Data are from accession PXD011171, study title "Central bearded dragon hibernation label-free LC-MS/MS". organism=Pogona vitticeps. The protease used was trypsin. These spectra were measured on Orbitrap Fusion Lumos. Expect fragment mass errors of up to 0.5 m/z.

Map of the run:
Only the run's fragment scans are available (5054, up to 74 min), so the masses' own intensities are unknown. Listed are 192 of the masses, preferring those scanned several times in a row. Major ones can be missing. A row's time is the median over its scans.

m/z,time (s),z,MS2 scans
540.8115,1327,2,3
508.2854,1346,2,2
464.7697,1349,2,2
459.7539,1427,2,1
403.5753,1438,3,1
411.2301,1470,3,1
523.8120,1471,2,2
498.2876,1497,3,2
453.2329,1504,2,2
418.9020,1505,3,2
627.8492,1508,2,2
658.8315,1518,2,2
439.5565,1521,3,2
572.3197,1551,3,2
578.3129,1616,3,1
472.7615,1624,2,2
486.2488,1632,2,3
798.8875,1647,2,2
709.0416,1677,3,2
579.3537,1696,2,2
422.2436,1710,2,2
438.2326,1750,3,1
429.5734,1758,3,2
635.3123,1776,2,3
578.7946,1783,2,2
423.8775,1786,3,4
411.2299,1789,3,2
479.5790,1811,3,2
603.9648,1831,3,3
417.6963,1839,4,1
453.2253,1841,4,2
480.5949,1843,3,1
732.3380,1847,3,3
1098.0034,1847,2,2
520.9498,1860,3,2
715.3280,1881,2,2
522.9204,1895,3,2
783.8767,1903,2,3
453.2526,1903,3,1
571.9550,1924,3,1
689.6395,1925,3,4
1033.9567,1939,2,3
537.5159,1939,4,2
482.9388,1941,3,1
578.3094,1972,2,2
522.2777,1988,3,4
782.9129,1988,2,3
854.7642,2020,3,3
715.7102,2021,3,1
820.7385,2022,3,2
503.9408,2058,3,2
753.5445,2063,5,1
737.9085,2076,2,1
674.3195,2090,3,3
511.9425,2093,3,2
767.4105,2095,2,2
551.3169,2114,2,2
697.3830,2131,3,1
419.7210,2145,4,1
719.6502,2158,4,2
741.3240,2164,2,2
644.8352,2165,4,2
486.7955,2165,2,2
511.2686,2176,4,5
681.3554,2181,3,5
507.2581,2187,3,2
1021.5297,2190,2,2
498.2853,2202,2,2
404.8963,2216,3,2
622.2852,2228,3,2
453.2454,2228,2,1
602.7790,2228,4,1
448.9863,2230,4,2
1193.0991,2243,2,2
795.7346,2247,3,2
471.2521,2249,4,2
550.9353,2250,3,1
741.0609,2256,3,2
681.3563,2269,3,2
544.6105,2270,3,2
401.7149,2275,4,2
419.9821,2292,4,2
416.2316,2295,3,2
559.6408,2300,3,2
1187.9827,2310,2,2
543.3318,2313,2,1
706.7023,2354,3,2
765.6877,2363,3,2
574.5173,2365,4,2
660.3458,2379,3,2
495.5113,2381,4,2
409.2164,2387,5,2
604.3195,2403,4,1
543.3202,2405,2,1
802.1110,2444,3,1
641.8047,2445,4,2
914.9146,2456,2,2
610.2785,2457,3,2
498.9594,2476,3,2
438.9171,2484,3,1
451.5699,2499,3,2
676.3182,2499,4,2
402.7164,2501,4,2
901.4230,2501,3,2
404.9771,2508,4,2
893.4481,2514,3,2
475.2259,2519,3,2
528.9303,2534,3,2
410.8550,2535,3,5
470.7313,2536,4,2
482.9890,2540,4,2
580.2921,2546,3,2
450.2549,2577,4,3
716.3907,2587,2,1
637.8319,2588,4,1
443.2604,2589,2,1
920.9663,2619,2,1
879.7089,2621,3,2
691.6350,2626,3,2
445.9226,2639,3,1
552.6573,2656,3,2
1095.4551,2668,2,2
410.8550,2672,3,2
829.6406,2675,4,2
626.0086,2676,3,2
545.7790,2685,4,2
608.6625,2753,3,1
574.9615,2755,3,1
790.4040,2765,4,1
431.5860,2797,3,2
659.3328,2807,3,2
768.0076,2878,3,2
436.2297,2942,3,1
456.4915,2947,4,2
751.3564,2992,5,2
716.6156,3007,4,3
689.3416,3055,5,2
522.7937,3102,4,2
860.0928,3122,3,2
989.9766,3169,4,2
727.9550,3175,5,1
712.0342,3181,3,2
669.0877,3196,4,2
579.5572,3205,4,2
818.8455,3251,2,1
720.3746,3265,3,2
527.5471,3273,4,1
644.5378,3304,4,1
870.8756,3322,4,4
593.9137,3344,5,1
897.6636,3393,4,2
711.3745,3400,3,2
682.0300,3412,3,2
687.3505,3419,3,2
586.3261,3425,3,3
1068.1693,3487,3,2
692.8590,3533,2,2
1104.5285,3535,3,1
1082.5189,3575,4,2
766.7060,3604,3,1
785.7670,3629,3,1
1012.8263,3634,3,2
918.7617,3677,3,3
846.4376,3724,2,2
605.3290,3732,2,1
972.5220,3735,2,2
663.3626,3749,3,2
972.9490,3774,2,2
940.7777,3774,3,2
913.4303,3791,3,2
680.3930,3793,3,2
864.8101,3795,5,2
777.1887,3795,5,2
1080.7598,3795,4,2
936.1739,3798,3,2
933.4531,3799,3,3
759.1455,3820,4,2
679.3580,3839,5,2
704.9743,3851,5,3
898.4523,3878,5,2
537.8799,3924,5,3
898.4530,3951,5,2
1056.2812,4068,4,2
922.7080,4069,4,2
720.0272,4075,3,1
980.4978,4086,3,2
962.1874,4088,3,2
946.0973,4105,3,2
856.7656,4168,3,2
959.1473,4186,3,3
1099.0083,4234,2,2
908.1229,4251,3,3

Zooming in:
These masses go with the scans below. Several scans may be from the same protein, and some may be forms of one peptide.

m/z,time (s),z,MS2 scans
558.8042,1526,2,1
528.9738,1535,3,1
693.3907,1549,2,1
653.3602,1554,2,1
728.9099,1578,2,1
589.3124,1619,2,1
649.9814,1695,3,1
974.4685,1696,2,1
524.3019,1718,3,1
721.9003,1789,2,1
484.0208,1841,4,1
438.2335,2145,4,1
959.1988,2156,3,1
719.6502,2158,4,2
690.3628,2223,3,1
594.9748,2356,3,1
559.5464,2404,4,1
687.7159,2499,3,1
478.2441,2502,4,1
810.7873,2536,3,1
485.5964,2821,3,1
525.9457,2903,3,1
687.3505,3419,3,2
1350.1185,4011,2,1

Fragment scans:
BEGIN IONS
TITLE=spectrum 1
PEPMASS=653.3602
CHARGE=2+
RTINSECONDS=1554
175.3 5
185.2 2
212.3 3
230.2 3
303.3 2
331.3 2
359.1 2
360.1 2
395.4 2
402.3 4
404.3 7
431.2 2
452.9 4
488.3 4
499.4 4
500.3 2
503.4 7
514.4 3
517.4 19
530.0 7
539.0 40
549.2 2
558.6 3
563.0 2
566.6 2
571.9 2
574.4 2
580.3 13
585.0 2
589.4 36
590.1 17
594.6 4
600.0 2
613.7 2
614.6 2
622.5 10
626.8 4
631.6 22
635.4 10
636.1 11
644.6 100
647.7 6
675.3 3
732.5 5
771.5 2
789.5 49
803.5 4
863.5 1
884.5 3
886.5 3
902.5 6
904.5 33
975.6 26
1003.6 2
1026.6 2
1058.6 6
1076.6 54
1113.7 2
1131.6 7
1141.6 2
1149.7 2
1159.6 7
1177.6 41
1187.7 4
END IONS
Leading candidate: KTTADGTKVTQR (prob. 99%)
Source protein: Pyridoxal kinase (PDXK, A0ABM5FY06)
Assignments: 175.3: y1, 212.3: b2-18, 230.2: b2, 331.3: b3, 395.4: y7^2, 402.3: b4, 404.3: y3, 452.9: y8^2, 488.3: y9^2, 499.4: b5-18, 503.4: y4, 517.4: b5, 539.0: y10^2, 574.4: b6, 580.3: y11-18^2, 589.4: y11^2, 631.6: y5, 644.6: precursor-18^2, 675.3: b7, 732.5: y6, 771.5: y7-18, 789.5: y7, 803.5: b8, 884.5: b9-18, 886.5: y8-18, 902.5: b9, 904.5: y8, 975.6: y9, 1003.6: b10, 1058.6: y10-18, 1076.6: y10, 1113.7: b11-18, 1131.6: b11, 1159.6: y11-18, 1177.6: y11

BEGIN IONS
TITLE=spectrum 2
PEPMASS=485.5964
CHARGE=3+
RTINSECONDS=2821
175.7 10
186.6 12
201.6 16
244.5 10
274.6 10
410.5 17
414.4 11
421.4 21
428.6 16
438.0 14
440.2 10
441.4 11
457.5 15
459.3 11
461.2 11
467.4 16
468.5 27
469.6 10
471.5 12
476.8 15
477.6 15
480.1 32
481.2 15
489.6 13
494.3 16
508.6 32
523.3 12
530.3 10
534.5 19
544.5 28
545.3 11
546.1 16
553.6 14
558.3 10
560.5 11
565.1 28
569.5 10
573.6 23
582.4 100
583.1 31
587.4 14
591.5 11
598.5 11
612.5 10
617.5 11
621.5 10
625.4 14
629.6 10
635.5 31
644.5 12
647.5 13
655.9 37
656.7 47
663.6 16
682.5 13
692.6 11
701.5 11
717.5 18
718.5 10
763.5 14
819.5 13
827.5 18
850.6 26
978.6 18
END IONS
Leading candidate: GSFGQQSKTLFVR (prob. 99%)
Source protein: Nucleolin (NCL, A0A6J0V1U9)
Assignments: 421.4: y3, 459.3: b5-18, 534.5: y4, 582.4: y10^2, 587.4: b6-18, 591.5: b11^2, 617.5: y5-18, 635.5: y5, 655.9: y11^2, 763.5: y6, 850.6: y7, 978.6: y8

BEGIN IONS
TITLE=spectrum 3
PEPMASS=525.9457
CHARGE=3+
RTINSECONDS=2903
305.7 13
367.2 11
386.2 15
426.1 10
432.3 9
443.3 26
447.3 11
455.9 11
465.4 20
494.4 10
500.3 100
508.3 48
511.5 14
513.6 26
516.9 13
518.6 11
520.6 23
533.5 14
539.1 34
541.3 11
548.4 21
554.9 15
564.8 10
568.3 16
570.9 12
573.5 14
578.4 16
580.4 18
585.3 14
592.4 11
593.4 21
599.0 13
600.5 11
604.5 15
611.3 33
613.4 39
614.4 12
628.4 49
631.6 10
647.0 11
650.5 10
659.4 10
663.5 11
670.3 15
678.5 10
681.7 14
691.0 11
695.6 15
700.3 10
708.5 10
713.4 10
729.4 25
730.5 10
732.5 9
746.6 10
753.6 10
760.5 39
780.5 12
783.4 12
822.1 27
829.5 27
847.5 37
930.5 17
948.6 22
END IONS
Leading candidate: TIRLEFSTQGGPNR (prob. 99%)
Source protein: Nucleolin (NCL, A0A6J0V1U9)
Assignments: 386.2: y3, 443.3: y4, 500.3: y5, 539.1: b9^2, 611.3: y6-17, 613.4: b5, 614.4: b5 M+1, 628.4: y6, 729.4: y7, 730.5: y7 M+1, 760.5: b6, 829.5: b7-18, 847.5: b7, 930.5: b8-18, 948.6: b8

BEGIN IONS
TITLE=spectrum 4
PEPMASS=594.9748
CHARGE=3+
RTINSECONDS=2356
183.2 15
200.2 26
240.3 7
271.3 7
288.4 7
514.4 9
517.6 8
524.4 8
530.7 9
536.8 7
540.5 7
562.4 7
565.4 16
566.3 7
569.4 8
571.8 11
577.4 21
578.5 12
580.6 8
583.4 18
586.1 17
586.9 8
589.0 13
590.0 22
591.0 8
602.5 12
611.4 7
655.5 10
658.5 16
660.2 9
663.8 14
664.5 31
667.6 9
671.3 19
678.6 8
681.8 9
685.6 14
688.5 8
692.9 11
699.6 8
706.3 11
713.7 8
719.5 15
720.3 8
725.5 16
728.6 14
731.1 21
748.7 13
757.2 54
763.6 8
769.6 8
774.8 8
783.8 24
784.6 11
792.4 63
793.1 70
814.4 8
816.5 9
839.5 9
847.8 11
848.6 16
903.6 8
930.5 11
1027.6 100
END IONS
Leading candidate: AQAGEGNKPNSAQLELR (prob. 99%)
Source protein: Pyridoxal kinase (PDXK, A0ABM5FY06)
Assignments: 183.2: b2-17, 200.2: b2, 288.4: y2, 514.4: y9^2 or b6, 569.4: y10-18^2, 611.4: b7-17, 658.5: y5, 663.8: y12^2, 728.6: y13^2, 748.7: b15^2, 757.2: y14^2, 792.4: y15^2, 816.5: y7, 930.5: y8, 1027.6: y9

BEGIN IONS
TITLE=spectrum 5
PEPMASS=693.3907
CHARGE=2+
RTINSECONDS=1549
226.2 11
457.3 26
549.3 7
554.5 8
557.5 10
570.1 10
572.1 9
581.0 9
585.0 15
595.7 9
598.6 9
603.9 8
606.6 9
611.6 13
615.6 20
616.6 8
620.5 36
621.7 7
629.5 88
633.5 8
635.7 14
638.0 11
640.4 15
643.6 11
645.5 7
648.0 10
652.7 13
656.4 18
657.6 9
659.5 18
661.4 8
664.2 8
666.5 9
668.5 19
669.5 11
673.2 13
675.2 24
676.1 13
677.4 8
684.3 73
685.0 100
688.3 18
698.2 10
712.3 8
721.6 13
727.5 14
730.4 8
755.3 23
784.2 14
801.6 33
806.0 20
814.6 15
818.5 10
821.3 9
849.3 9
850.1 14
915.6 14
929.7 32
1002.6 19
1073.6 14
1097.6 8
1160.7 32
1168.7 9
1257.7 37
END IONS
Leading candidate: KPSASTSAAKPAAAK (prob. 99%)
Source protein: Microtubule-associated protein (LOC110082539, A0ABM5GMG3)
Assignments: 226.2: b2, 457.3: y5, 549.3: b12^2, 581.0: y13^2, 620.5: b14^2 or y14-18^2, 629.5: y14^2, 656.4: y7, 659.5: b7, 684.3: precursor-18^2, 727.5: y8, 730.4: b8, 801.6: b9, 814.6: y9, 915.6: y10, 929.7: b10, 1002.6: y11, 1073.6: y12, 1097.6: b12, 1160.7: y13, 1168.7: b13, 1257.7: y14

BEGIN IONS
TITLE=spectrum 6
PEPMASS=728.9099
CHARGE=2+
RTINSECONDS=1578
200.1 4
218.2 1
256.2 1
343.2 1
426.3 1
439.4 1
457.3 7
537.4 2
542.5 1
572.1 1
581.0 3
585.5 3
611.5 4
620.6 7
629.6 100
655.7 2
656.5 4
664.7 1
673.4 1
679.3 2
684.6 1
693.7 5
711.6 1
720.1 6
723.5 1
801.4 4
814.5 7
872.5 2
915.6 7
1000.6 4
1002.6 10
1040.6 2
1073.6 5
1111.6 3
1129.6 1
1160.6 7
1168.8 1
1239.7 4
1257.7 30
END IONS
Relative to scan 5, the neutral mass is about 71.04 Da heavier. Recurring here: that scan's y9, y10, y11, y12, y13, y13^2, y14 and y14^2. Shifted by that mass: scan 5's b8 to 801.4 (b9 here), b9 to 872.5 (b10 here), b10 to 1000.6 (b11 here).
Leading candidate: AKPSASTSAAKPAAAK (prob. 99%)
Source protein: Microtubule-associated protein (LOC110082539, A0ABM5GMG3)
Assignments: 218.2: y2, 457.3: y5, 537.4: y12^2, 581.0: y13^2, 585.5: y6, 629.6: y14^2, 656.5: y7, 720.1: precursor-18^2, 801.4: b9, 814.5: y9, 872.5: b10, 915.6: y10, 1000.6: b11, 1002.6: y11, 1073.6: y12, 1160.6: y13, 1257.7: y14

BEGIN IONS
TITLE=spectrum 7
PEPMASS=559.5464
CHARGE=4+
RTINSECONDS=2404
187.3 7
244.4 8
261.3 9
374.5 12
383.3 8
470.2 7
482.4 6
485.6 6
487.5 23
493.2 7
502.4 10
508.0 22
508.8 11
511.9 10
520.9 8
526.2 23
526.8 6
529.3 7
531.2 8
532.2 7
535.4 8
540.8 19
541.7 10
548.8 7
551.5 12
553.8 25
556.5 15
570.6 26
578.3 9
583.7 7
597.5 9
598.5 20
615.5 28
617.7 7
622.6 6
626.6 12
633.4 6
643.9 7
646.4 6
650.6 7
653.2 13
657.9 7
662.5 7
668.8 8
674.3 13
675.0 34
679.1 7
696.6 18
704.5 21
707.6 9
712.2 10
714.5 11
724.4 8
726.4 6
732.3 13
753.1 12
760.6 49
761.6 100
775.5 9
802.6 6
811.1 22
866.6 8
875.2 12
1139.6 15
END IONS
Leading candidate: C[+57.0215]GSKDNIKHVPGGGNVQILNK (prob. 99%)
Source protein: Microtubule-associated protein (LOC110082539, A0ABM5GMG3)
Assignments: 261.3: y2, 374.5: y3, 487.5: y4, 520.9: b9^2, 548.8: y11^2, 570.6: b10^2, 597.5: y5-18, 598.5: y12^2 or y5-17, 615.5: y5, 662.5: b6, 696.6: y6-18, 704.5: b14^2, 714.5: y6, 761.6: b15^2, 775.5: b7, 811.1: b16^2, 875.2: b17^2, 1139.6: b10

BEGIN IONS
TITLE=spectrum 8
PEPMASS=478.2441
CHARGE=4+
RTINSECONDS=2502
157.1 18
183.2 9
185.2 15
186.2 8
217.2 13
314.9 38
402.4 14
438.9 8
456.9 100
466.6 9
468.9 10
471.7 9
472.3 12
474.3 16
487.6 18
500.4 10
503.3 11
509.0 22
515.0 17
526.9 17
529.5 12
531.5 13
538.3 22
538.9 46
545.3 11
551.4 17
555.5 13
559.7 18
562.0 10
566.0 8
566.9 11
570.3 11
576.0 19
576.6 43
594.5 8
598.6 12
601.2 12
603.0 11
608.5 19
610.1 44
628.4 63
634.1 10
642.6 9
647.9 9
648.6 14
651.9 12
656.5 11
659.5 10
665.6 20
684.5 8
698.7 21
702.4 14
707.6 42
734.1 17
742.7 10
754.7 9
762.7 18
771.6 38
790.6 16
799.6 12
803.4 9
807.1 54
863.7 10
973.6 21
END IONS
Leading candidate: none found

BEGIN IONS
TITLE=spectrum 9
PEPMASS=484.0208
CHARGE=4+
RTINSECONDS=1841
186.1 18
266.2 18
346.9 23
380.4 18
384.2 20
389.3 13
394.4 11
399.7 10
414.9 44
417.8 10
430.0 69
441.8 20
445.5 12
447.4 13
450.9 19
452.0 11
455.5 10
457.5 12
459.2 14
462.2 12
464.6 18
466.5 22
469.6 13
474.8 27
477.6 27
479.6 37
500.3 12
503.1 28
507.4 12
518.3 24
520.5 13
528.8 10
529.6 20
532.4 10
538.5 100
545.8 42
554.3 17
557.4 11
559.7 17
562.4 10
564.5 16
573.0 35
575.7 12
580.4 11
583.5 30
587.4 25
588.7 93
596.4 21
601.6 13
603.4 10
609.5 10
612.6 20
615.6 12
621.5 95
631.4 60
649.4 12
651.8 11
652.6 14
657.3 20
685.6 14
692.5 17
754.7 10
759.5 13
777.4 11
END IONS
Leading candidate: ANIKHKPGGGDVKIENQK (prob. 99%)
Source protein: Microtubule-associated protein (LOC110082539, A0ABM5GMG3)
Assignments: 186.1: b2, 346.9: b6^2, 389.3: y3, 414.9: y12^3, 430.0: y7^2, 479.6: precursor-18^4, 518.3: y4, 538.5: b11^2, 545.8: y15^3, 573.0: y11^2, 583.5: y16^3, 621.5: y12^2 or y17^3, 631.4: y5, 685.6: y13^2, 692.5: b6, 759.5: y6

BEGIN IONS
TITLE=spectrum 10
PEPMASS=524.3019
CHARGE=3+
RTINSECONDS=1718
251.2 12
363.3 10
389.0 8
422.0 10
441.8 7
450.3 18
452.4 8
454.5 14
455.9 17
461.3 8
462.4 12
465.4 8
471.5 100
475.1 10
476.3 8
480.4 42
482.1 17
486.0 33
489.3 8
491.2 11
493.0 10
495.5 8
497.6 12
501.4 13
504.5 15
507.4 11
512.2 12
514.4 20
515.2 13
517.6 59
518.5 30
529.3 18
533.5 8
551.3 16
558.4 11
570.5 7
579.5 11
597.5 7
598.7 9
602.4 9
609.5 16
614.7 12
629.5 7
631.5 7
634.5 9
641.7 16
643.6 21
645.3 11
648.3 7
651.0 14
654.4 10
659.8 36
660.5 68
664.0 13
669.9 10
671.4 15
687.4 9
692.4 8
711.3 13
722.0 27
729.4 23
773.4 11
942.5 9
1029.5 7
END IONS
Leading candidate: KTLAKSPSAEASRPK (prob. 99%)
Source protein: Microtubule-associated protein (LOC110082539, A0ABM5GMG3)
Assignments: 471.5: y9^2, 507.4: b10^2, 558.4: y5, 570.5: y11-18^2, 579.5: y11^2, 614.7: y12^2, 629.5: b6, 671.4: y13^2, 687.4: y6, 722.0: y14^2, 942.5: y9, 1029.5: y10

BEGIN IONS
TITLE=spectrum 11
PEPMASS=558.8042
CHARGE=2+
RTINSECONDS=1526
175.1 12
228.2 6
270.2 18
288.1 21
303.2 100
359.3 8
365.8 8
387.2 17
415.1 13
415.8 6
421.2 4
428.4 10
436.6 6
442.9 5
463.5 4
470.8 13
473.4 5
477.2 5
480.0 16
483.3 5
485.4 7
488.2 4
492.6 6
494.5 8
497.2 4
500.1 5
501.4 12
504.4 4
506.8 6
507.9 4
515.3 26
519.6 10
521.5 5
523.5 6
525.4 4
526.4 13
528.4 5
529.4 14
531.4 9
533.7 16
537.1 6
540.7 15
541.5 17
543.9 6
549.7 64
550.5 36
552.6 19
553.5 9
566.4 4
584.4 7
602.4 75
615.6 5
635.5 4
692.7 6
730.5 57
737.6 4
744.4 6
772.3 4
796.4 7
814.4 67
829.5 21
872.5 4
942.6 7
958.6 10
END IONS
Leading candidate: GTEVKSPDKR (prob. 99%)
Source protein: Microtubule-associated protein (LOC110082539, A0ABM5GMG3)
Assignments: 175.1: y1, 270.2: b3-18, 288.1: b3, 303.2: y2, 359.3: a4, 365.8: y6^2, 387.2: b4, 470.8: y8-18^2, 480.0: y8^2, 515.3: y4 or b5, 549.7: precursor-18^2, 602.4: y5, 730.5: y6, 796.4: b8-18, 814.4: b8, 829.5: y7, 942.6: b9, 958.6: y8

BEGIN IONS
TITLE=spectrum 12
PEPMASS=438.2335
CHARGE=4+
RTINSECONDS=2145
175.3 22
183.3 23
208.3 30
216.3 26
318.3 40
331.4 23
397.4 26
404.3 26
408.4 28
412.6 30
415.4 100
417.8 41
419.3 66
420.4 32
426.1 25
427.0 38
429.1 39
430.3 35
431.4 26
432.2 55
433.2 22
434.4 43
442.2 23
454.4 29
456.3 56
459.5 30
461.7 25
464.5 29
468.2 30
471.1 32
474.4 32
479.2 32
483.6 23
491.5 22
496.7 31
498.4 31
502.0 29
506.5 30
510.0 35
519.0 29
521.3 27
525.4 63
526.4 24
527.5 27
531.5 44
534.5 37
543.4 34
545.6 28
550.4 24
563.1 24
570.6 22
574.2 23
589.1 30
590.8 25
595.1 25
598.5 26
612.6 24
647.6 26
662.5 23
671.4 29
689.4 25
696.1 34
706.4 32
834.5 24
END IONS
Leading candidate: SKIGSTDNIKYQPGGGK (prob. 99%)
Source protein: Microtubule-associated protein (LOC110082539, A0ABM5GMG3)
Assignments: 216.3: b2, 318.3: y4, 415.4: y5, 417.8: y8^2, 427.0: y12^3, 474.4: y9^2, 525.4: y6-18, 526.4: y6-18 M+1, 531.5: y10^2, 543.4: y6, 589.1: y11^2, 671.4: b7-18, 689.4: b7, 706.4: y7, 834.5: y8

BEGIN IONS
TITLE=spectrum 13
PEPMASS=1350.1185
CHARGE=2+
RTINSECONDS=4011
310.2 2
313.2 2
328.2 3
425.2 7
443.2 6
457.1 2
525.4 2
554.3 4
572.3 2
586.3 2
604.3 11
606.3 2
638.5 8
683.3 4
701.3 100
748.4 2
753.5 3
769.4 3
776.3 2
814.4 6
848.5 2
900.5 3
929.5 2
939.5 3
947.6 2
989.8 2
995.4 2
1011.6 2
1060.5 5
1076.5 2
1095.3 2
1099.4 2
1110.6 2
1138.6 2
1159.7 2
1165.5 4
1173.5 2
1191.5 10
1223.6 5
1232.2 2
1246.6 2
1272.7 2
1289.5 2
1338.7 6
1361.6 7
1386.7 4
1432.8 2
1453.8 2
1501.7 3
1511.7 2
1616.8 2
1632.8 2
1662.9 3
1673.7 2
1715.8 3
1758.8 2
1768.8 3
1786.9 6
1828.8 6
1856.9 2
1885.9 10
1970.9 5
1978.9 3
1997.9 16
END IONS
Leading candidate: GLPVMDYYC[+57.0215]FDPSKIVLPPDDEE (prob. 90%)
Source protein: NADH dehydrogenase [ubiquinone] 1 beta subcomplex subunit 11, mitochondrial (NDUFB11, A0A6J0U0C5)
Assignments: 604.3: y5, 683.3: y6-18, 701.3: y6, 748.4: a7, 776.3: b7, 814.4: y7, 939.5: b8, 1099.4: b9, 1223.6: y11-18, 1246.6: b10, 1338.7: y12, 1361.6: b11, 1453.8: y13, 1673.7: b14, 1758.8: a15, 1768.8: b15-18, 1786.9: b15, 1885.9: b16, 1970.9: a17

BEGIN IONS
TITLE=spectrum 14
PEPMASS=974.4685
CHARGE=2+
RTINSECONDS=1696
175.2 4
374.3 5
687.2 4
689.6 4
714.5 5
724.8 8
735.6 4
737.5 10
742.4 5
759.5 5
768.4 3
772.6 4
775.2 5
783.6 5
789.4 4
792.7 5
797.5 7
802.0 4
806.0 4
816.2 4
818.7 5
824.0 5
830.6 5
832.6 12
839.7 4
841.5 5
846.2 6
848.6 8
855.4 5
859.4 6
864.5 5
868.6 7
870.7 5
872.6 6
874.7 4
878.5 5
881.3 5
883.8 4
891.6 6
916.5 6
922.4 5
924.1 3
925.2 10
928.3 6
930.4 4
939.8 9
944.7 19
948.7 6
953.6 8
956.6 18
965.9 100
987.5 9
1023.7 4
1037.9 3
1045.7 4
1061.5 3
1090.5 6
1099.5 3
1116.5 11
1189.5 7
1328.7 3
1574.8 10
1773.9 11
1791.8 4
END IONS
Leading candidate: SYSHQRVEEKNSEAQR (prob. 99%)
Source protein: Protein FAM171A2 isoform X1 (FAM171A2, A0A6J0U2Y1)
Assignments: 175.2: y1, 374.3: y3, 687.2: y6-17, 737.5: y12^2, 742.4: b6-17, 759.5: b6, 806.0: y13^2, 830.6: a7, 832.6: y7, 841.5: b7-17, 965.9: precursor-18^2, 987.5: b8, 1090.5: y9, 1099.5: b9-17, 1116.5: b9, 1189.5: y10, 1328.7: y11-17, 1574.8: b13, 1773.9: b15

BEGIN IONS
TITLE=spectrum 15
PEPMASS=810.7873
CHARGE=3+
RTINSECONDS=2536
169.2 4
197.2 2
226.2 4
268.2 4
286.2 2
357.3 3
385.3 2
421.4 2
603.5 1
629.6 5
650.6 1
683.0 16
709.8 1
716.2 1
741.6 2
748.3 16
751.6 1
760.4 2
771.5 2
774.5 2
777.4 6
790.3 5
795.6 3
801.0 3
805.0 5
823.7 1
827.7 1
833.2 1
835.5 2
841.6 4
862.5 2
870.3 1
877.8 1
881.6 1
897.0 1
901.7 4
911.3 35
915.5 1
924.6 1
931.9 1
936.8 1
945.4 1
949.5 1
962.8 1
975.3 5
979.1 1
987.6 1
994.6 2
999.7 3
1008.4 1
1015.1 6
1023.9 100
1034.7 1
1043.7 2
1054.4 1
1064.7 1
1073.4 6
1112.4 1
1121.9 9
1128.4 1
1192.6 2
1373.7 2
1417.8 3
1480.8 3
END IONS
Leading candidate: TSPVPKPSRPPTSVSAPDLKNVR (prob. 99%)
Source protein: Microtubule-associated protein (LOC110082539, A0ABM5GMG3)
Assignments: 268.2: b3-18, 357.3: a4, 385.3: b4, 629.6: y5, 683.0: y19^3, 748.3: y21^3, 795.6: b16^2, 805.0: precursor-18^3, 841.6: y7, 901.7: b18^2, 911.3: y17^2, 975.3: y18^2, 999.7: y9, 1023.9: y19^2, 1073.4: y20^2, 1121.9: y21^2, 1480.8: y14

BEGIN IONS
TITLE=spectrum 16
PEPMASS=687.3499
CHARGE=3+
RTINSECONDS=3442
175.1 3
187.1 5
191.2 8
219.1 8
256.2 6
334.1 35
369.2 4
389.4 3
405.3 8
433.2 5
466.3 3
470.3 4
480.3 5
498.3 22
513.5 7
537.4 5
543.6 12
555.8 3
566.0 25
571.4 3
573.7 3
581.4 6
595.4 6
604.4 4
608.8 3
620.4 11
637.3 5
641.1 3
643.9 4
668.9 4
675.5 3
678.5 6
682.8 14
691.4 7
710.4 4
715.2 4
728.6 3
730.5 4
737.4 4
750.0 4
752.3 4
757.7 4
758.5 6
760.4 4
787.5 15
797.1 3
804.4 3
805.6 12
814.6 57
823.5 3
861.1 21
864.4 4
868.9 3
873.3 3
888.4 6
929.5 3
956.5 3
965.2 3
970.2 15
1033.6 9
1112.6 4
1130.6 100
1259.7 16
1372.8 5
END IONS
Leading candidate: SMDVPGTLEPPLLEDYKR (prob. 99%)
Source protein: Protein FAM171A2 isoform X1 (FAM171A2, A0A6J0U2Y1)
Assignments: 175.1: y1, 191.2: a2, 219.1: b2, 334.1: b3, 433.2: b4, 466.3: y3, 543.6: y14^3, 566.0: y9^2, 581.4: y4, 710.4: y5, 737.4: y12^2, 805.6: y14-18^2, 814.6: y14^2, 823.5: y6, 1033.6: y8, 1112.6: y9-18, 1130.6: y9, 1259.7: y10, 1372.8: y11

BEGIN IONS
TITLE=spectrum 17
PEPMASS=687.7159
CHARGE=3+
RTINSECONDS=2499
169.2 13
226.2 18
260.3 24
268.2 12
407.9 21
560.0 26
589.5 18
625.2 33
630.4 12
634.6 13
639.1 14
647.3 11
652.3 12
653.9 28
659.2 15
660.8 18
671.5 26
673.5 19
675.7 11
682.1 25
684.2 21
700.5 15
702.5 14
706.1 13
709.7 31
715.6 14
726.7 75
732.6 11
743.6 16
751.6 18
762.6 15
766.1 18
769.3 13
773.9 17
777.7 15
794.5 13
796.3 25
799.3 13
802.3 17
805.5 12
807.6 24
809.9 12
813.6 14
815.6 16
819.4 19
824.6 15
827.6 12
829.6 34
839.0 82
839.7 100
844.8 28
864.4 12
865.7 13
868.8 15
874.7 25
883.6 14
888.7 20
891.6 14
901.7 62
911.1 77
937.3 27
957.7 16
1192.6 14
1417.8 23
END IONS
Relative to scan 15, the neutral mass is about 369.21 Da lighter. The peaks in common include scan 15's b18^2. Shifted by that mass, divided by the ion's charge: scan 15's y5 to 260.3 (y2 here), y9 to 630.4 (y6 here), y17^2 to 726.7 (y14^2 here), y19^2 to 839.0 (y16^2 here), y20^2 to 888.7 (y17^2 here).
Leading candidate: TSPVPKPSRPPTSVSAPDLK (prob. 90%)
Source protein: Microtubule-associated protein (LOC110082539, A0ABM5GMG3)
Assignments: 260.3: y2, 268.2: b3-18, 625.2: y18^3, 630.4: y6, 634.6: y12^2, 682.1: precursor-18^3, 726.7: y14^2, 794.5: b8, 839.0: y16^2, 888.7: y17^2, 901.7: b18^2, 937.3: y18^2

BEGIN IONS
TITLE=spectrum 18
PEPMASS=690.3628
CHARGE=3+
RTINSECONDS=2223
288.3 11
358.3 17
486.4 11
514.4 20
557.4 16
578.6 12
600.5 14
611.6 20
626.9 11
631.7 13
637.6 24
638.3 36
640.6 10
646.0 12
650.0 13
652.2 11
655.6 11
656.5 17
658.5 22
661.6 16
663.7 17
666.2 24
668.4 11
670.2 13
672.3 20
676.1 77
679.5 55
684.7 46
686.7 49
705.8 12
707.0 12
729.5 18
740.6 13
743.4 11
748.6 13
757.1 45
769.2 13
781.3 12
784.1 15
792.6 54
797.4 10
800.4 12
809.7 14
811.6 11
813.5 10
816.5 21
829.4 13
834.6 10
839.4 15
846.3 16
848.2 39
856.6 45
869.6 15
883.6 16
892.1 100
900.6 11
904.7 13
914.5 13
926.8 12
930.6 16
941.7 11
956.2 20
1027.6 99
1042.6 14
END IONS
Against scan 4, this peptide measures about 286.16 Da heavier. Recurring here: that scan's y2, y5, y7, y8, y9, y14^2 and y15^2. Moved by the same mass: scan 4's b2 to 486.4 (b5 here).
Leading candidate: SAKAQAGEGNKPNSAQLELR (prob. 99%)
Source protein: Pyridoxal kinase (PDXK, A0ABM5FY06)
Assignments: 288.3: y2, 358.3: b4, 486.4: b5, 557.4: b6, 578.6: y10^2, 658.5: y5, 684.7: precursor-18^3, 729.5: y6, 743.4: b8, 757.1: y14^2, 792.6: y15^2, 800.4: b9, 816.5: y7, 856.6: y16^2, 892.1: y17^2, 914.5: b10, 930.6: y8, 956.2: y18^2, 1027.6: y9, 1042.6: b11

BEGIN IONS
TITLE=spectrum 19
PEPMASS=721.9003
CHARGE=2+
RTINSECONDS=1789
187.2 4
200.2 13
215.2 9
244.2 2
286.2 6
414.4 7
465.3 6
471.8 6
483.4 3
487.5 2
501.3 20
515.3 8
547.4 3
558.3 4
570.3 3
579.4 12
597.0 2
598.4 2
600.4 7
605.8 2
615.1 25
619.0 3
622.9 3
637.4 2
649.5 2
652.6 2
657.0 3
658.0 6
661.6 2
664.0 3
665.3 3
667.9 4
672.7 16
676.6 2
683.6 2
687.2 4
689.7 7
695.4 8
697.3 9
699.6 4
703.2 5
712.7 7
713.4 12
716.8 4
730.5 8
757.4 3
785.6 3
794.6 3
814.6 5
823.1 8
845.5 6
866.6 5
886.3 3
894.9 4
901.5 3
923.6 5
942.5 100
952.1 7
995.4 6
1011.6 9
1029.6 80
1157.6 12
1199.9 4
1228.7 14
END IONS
Compared with scan 10, this peptide measures about 128.10 Da lighter. The peaks in common include scan 10's y5, y9, y9^2, y10, y11^2 and y12^2. Shifted by that mass: scan 10's b6 to 501.3 (b5 here).
Leading candidate: TLAKSPSAEASRPK (prob. 99%)
Source protein: Microtubule-associated protein (LOC110082539, A0ABM5GMG3)
Assignments: 187.2: a2, 215.2: b2, 244.2: y2, 286.2: b3, 414.4: b4, 471.8: y9^2, 483.4: b5-18, 501.3: b5, 515.3: y10^2, 558.3: y5, 579.4: y11^2, 598.4: b6, 615.1: y12^2, 845.5: y8, 942.5: y9, 1011.6: y10-18, 1029.6: y10, 1157.6: y11, 1228.7: y12

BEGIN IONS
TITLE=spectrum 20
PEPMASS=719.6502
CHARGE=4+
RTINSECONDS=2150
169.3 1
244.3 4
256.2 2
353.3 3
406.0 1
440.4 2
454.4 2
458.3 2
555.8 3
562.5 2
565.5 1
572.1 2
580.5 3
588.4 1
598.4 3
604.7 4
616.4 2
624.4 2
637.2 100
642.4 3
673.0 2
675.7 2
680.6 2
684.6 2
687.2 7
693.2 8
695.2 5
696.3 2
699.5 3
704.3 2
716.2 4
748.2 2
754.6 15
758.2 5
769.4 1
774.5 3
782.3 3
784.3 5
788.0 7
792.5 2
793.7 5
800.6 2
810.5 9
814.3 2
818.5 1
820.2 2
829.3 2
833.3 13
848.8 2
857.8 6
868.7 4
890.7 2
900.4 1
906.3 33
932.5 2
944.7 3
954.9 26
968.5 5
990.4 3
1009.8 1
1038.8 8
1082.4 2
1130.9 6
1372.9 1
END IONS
Leading candidate: SAPASTTPSPAPPGAAAAPASRPKPKPAVPK (prob. 90%)
Source protein: Microtubule-associated protein (LOC110082539, A0ABM5GMG3)
Assignments: 244.3: y2, 693.2: y22^3, 758.2: y15^2, 788.0: y25^3, 793.7: y16^2, 829.3: y17^2, 857.8: y18^2, 906.3: y19^2, 954.9: y20^2, 968.5: b11, 990.4: y21^2, 1038.8: y22^2, 1082.4: y23^2, 1130.9: y24^2

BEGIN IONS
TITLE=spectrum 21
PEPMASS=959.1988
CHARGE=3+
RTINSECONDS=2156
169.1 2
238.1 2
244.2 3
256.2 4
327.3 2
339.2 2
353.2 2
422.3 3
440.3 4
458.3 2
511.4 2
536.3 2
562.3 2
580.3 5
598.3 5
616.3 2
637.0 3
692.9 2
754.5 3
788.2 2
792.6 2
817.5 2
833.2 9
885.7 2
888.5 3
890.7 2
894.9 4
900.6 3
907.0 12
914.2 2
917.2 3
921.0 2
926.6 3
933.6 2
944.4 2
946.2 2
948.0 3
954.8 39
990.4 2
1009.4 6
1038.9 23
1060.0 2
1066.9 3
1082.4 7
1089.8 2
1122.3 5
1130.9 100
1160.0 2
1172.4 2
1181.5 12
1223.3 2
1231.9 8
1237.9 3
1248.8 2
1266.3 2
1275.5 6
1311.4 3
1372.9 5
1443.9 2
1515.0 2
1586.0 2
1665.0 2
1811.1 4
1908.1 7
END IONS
Same neutral mass as scan 20, at another charge and at about the same time. Shared peaks include scan 20's y2, y20^2, y22^2, y23^2 and y24^2.
Leading candidate: SAPASTTPSPAPPGAAAAPASRPKPKPAVPK (prob. 98%)
Source protein: Microtubule-associated protein (LOC110082539, A0ABM5GMG3)
Assignments: 244.2: y2, 256.2: b3, 327.3: b4, 511.4: y5, 598.3: b7-18, 616.3: b7, 907.0: y29^3, 954.8: y20^2, 1038.9: y22^2, 1082.4: y23^2, 1130.9: y24^2, 1172.4: y25-18^2, 1181.5: y25^2, 1231.9: y26^2 or b27^2, 1266.3: y27-18^2, 1275.5: y27^2, 1372.9: y13, 1443.9: y14, 1515.0: y15, 1586.0: y16, 1811.1: y19, 1908.1: y20

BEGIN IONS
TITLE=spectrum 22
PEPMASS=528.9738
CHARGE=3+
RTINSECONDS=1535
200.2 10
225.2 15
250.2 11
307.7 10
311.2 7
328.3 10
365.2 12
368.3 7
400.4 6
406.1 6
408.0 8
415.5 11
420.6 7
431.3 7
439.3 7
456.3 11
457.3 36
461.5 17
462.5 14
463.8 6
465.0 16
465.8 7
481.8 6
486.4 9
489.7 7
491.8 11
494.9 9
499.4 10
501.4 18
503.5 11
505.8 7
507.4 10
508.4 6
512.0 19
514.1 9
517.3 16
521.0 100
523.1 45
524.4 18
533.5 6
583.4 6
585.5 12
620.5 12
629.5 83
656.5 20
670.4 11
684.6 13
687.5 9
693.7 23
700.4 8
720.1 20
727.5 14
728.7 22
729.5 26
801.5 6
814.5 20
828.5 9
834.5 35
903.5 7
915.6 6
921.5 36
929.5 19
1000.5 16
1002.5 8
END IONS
Against scan 6, this peptide measures about 128.09 Da heavier. Recurring here: that scan's y5, y6, y7, y9, y10, y11 and y14^2. Shifted by that mass: scan 6's b9 to 929.5 (b10 here), b10 to 1000.5 (b11 here).
Leading candidate: KAKPSASTSAAKPAAAK (prob. 99%)
Source protein: Microtubule-associated protein (LOC110082539, A0ABM5GMG3)
Assignments: 200.2: b2, 311.2: b3-17, 328.3: b3, 408.0: y9^2, 439.3: y5-18, 457.3: y5, 491.8: b11-18^2, 523.1: precursor-18^3, 583.4: b6, 585.5: y6, 620.5: y14-18^2, 629.5: y14^2, 656.5: y7, 670.4: b7, 684.6: b15^2 or y15-18^2, 693.7: y15^2, 720.1: b16^2 or y16-18^2, 727.5: y8, 814.5: y9, 915.6: y10, 929.5: b10, 1000.5: b11, 1002.5: y11

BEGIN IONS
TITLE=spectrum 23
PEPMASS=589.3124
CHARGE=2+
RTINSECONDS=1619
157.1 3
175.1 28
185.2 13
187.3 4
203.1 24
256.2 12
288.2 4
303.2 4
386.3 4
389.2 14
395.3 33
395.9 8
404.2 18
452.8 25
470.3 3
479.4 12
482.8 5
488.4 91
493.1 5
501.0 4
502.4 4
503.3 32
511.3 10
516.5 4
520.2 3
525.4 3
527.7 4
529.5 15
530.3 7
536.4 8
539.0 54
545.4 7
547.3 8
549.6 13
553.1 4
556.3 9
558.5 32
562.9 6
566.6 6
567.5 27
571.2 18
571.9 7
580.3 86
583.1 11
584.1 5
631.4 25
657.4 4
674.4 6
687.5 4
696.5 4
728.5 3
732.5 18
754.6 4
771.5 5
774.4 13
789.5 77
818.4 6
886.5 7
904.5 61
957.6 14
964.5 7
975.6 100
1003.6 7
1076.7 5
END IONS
Relative to scan 1, the neutral mass is about 128.10 Da lighter. Recurring here: scan 1's y7, y7^2, y8, y8^2, y9, y9^2, y10 and y10^2. Shifted by that mass: scan 1's b3 to 203.1 (b2 here), b5 to 389.2 (b4 here), b7 to 547.3 (b6 here), b9 to 774.4 (b8 here), b11 to 1003.6 (b10 here).
Leading candidate: TTADGTKVTQR (prob. 99%)
Source protein: Pyridoxal kinase (PDXK, A0ABM5FY06)
Assignments: 157.1: y1-18, 175.1: y1 or a2, 185.2: b2-18, 203.1: b2, 256.2: b3-18, 303.2: y2, 389.2: b4, 395.3: y7^2, 404.2: y3, 452.8: y8^2, 479.4: y9-18^2, 488.4: y9^2, 503.3: y4, 539.0: y10^2, 547.3: b6, 580.3: precursor-18^2, 631.4: y5, 657.4: b7-18, 732.5: y6, 771.5: y7-18, 774.4: b8, 789.5: y7, 886.5: y8-18, 904.5: y8, 957.6: y9-18, 975.6: y9, 1003.6: b10, 1076.7: y10

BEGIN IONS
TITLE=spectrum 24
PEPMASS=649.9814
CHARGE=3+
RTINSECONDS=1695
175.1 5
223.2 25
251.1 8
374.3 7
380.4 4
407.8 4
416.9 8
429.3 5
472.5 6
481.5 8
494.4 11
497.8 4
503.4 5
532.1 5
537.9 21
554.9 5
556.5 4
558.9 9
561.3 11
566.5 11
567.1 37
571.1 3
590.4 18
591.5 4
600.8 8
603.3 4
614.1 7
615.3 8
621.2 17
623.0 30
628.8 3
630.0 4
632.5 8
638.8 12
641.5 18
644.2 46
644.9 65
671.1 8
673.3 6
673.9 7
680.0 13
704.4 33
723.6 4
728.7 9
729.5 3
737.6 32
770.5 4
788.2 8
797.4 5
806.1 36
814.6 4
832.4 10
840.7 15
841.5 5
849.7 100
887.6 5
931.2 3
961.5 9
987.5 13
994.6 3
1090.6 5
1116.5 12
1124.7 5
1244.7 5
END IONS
Same neutral mass as scan 14, at another charge and at about the same time. Shared peaks include that scan's b8, b9, y1, y3, y7, y9, y12^2 and y13^2.
Leading candidate: SYSHQRVEEKNSEAQR (prob. 99%)
Source protein: Protein FAM171A2 isoform X1 (FAM171A2, A0A6J0U2Y1)
Assignments: 175.1: y1, 223.2: a2, 251.1: b2, 374.3: y3, 380.4: b6^2, 416.9: y7^2, 481.5: y8^2, 494.4: b8^2, 503.4: y4, 537.9: y13^3, 558.9: b9^2, 567.1: y14^3, 590.4: y5, 591.5: y5 M+1, 603.3: b5, 621.2: y15^3, 623.0: b10^2, 644.2: precursor-18^3, 671.1: b11-18^2, 673.3: y11^2, 680.0: b11^2, 704.4: y6, 723.6: b12^2, 737.6: y12^2, 788.2: b13^2, 806.1: y13^2, 832.4: y7, 840.7: y14-18^2, 849.7: y14^2, 887.6: b15^2, 931.2: y15^2, 961.5: y8, 987.5: b8, 1090.6: y9, 1116.5: b9, 1244.7: b10

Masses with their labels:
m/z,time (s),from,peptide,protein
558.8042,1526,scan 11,GTEVKSPDKR,Microtubule-associated protein (A0ABM5GMG3)
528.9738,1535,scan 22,KAKPSASTSAAKPAAAK,Microtubule-associated protein (A0ABM5GMG3)
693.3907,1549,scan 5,KPSASTSAAKPAAAK,Microtubule-associated protein (A0ABM5GMG3)
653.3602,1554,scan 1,KTTADGTKVTQR,PDXK
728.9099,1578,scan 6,AKPSASTSAAKPAAAK,Microtubule-associated protein (A0ABM5GMG3)
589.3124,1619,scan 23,TTADGTKVTQR,PDXK
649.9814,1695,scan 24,SYSHQRVEEKNSEAQR,FAM171A2
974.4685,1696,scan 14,SYSHQRVEEKNSEAQR,FAM171A2
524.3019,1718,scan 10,KTLAKSPSAEASRPK,Microtubule-associated protein (A0ABM5GMG3)
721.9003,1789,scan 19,TLAKSPSAEASRPK,Microtubule-associated protein (A0ABM5GMG3)
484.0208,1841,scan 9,ANIKHKPGGGDVKIENQK,Microtubule-associated protein (A0ABM5GMG3)
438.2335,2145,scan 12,SKIGSTDNIKYQPGGGK,Microtubule-associated protein (A0ABM5GMG3)
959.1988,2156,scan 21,SAPASTTPSPAPPGAAAAPASRPKPKPAVPK,Microtubule-associated protein (A0ABM5GMG3)
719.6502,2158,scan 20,SAPASTTPSPAPPGAAAAPASRPKPKPAVPK,Microtubule-associated protein (A0ABM5GMG3)
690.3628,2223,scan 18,SAKAQAGEGNKPNSAQLELR,PDXK
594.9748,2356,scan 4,AQAGEGNKPNSAQLELR,PDXK
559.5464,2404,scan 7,C[+57.0215]GSKDNIKHVPGGGNVQILNK,Microtubule-associated protein (A0ABM5GMG3)
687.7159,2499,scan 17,TSPVPKPSRPPTSVSAPDLK,Microtubule-associated protein (A0ABM5GMG3)
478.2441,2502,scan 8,not assigned,-
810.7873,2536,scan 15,TSPVPKPSRPPTSVSAPDLKNVR,Microtubule-associated protein (A0ABM5GMG3)
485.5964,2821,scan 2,GSFGQQSKTLFVR,NCL
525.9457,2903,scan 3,TIRLEFSTQGGPNR,NCL
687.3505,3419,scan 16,SMDVPGTLEPPLLEDYKR,FAM171A2
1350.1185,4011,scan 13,GLPVMDYYC[+57.0215]FDPSKIVLPPDDEE,NDUFB11

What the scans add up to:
- Scans 1, 4, 18 and 23: 4 peptides of Pyridoxal kinase (PDXK, A0ABM5FY06). These scans cover residues 209-220 and 275-294 of its 314 residues.
- Scans 2 and 3: 2 peptides of Nucleolin (NCL, A0A6J0V1U9). These scans cover residues 530-543 and 549-561 of its 695 residues.
- Scans 5, 6, 7, 9, 10, 11, 12, 15, 17, 19, 20, 21 and 22: 12 peptides of Microtubule-associated protein (LOC110082539, A0ABM5GMG3). These scans cover residues 2057-2073, 2137-2146, 2208-2253, 2277-2316, 2373-2393 and 2408-2425 of its 2508 residues.
- Scans 14, 16 and 24: 2 peptides of Protein FAM171A2 isoform X1 (FAM171A2, A0A6J0U2Y1). These scans cover residues 458-491 of its 856 residues.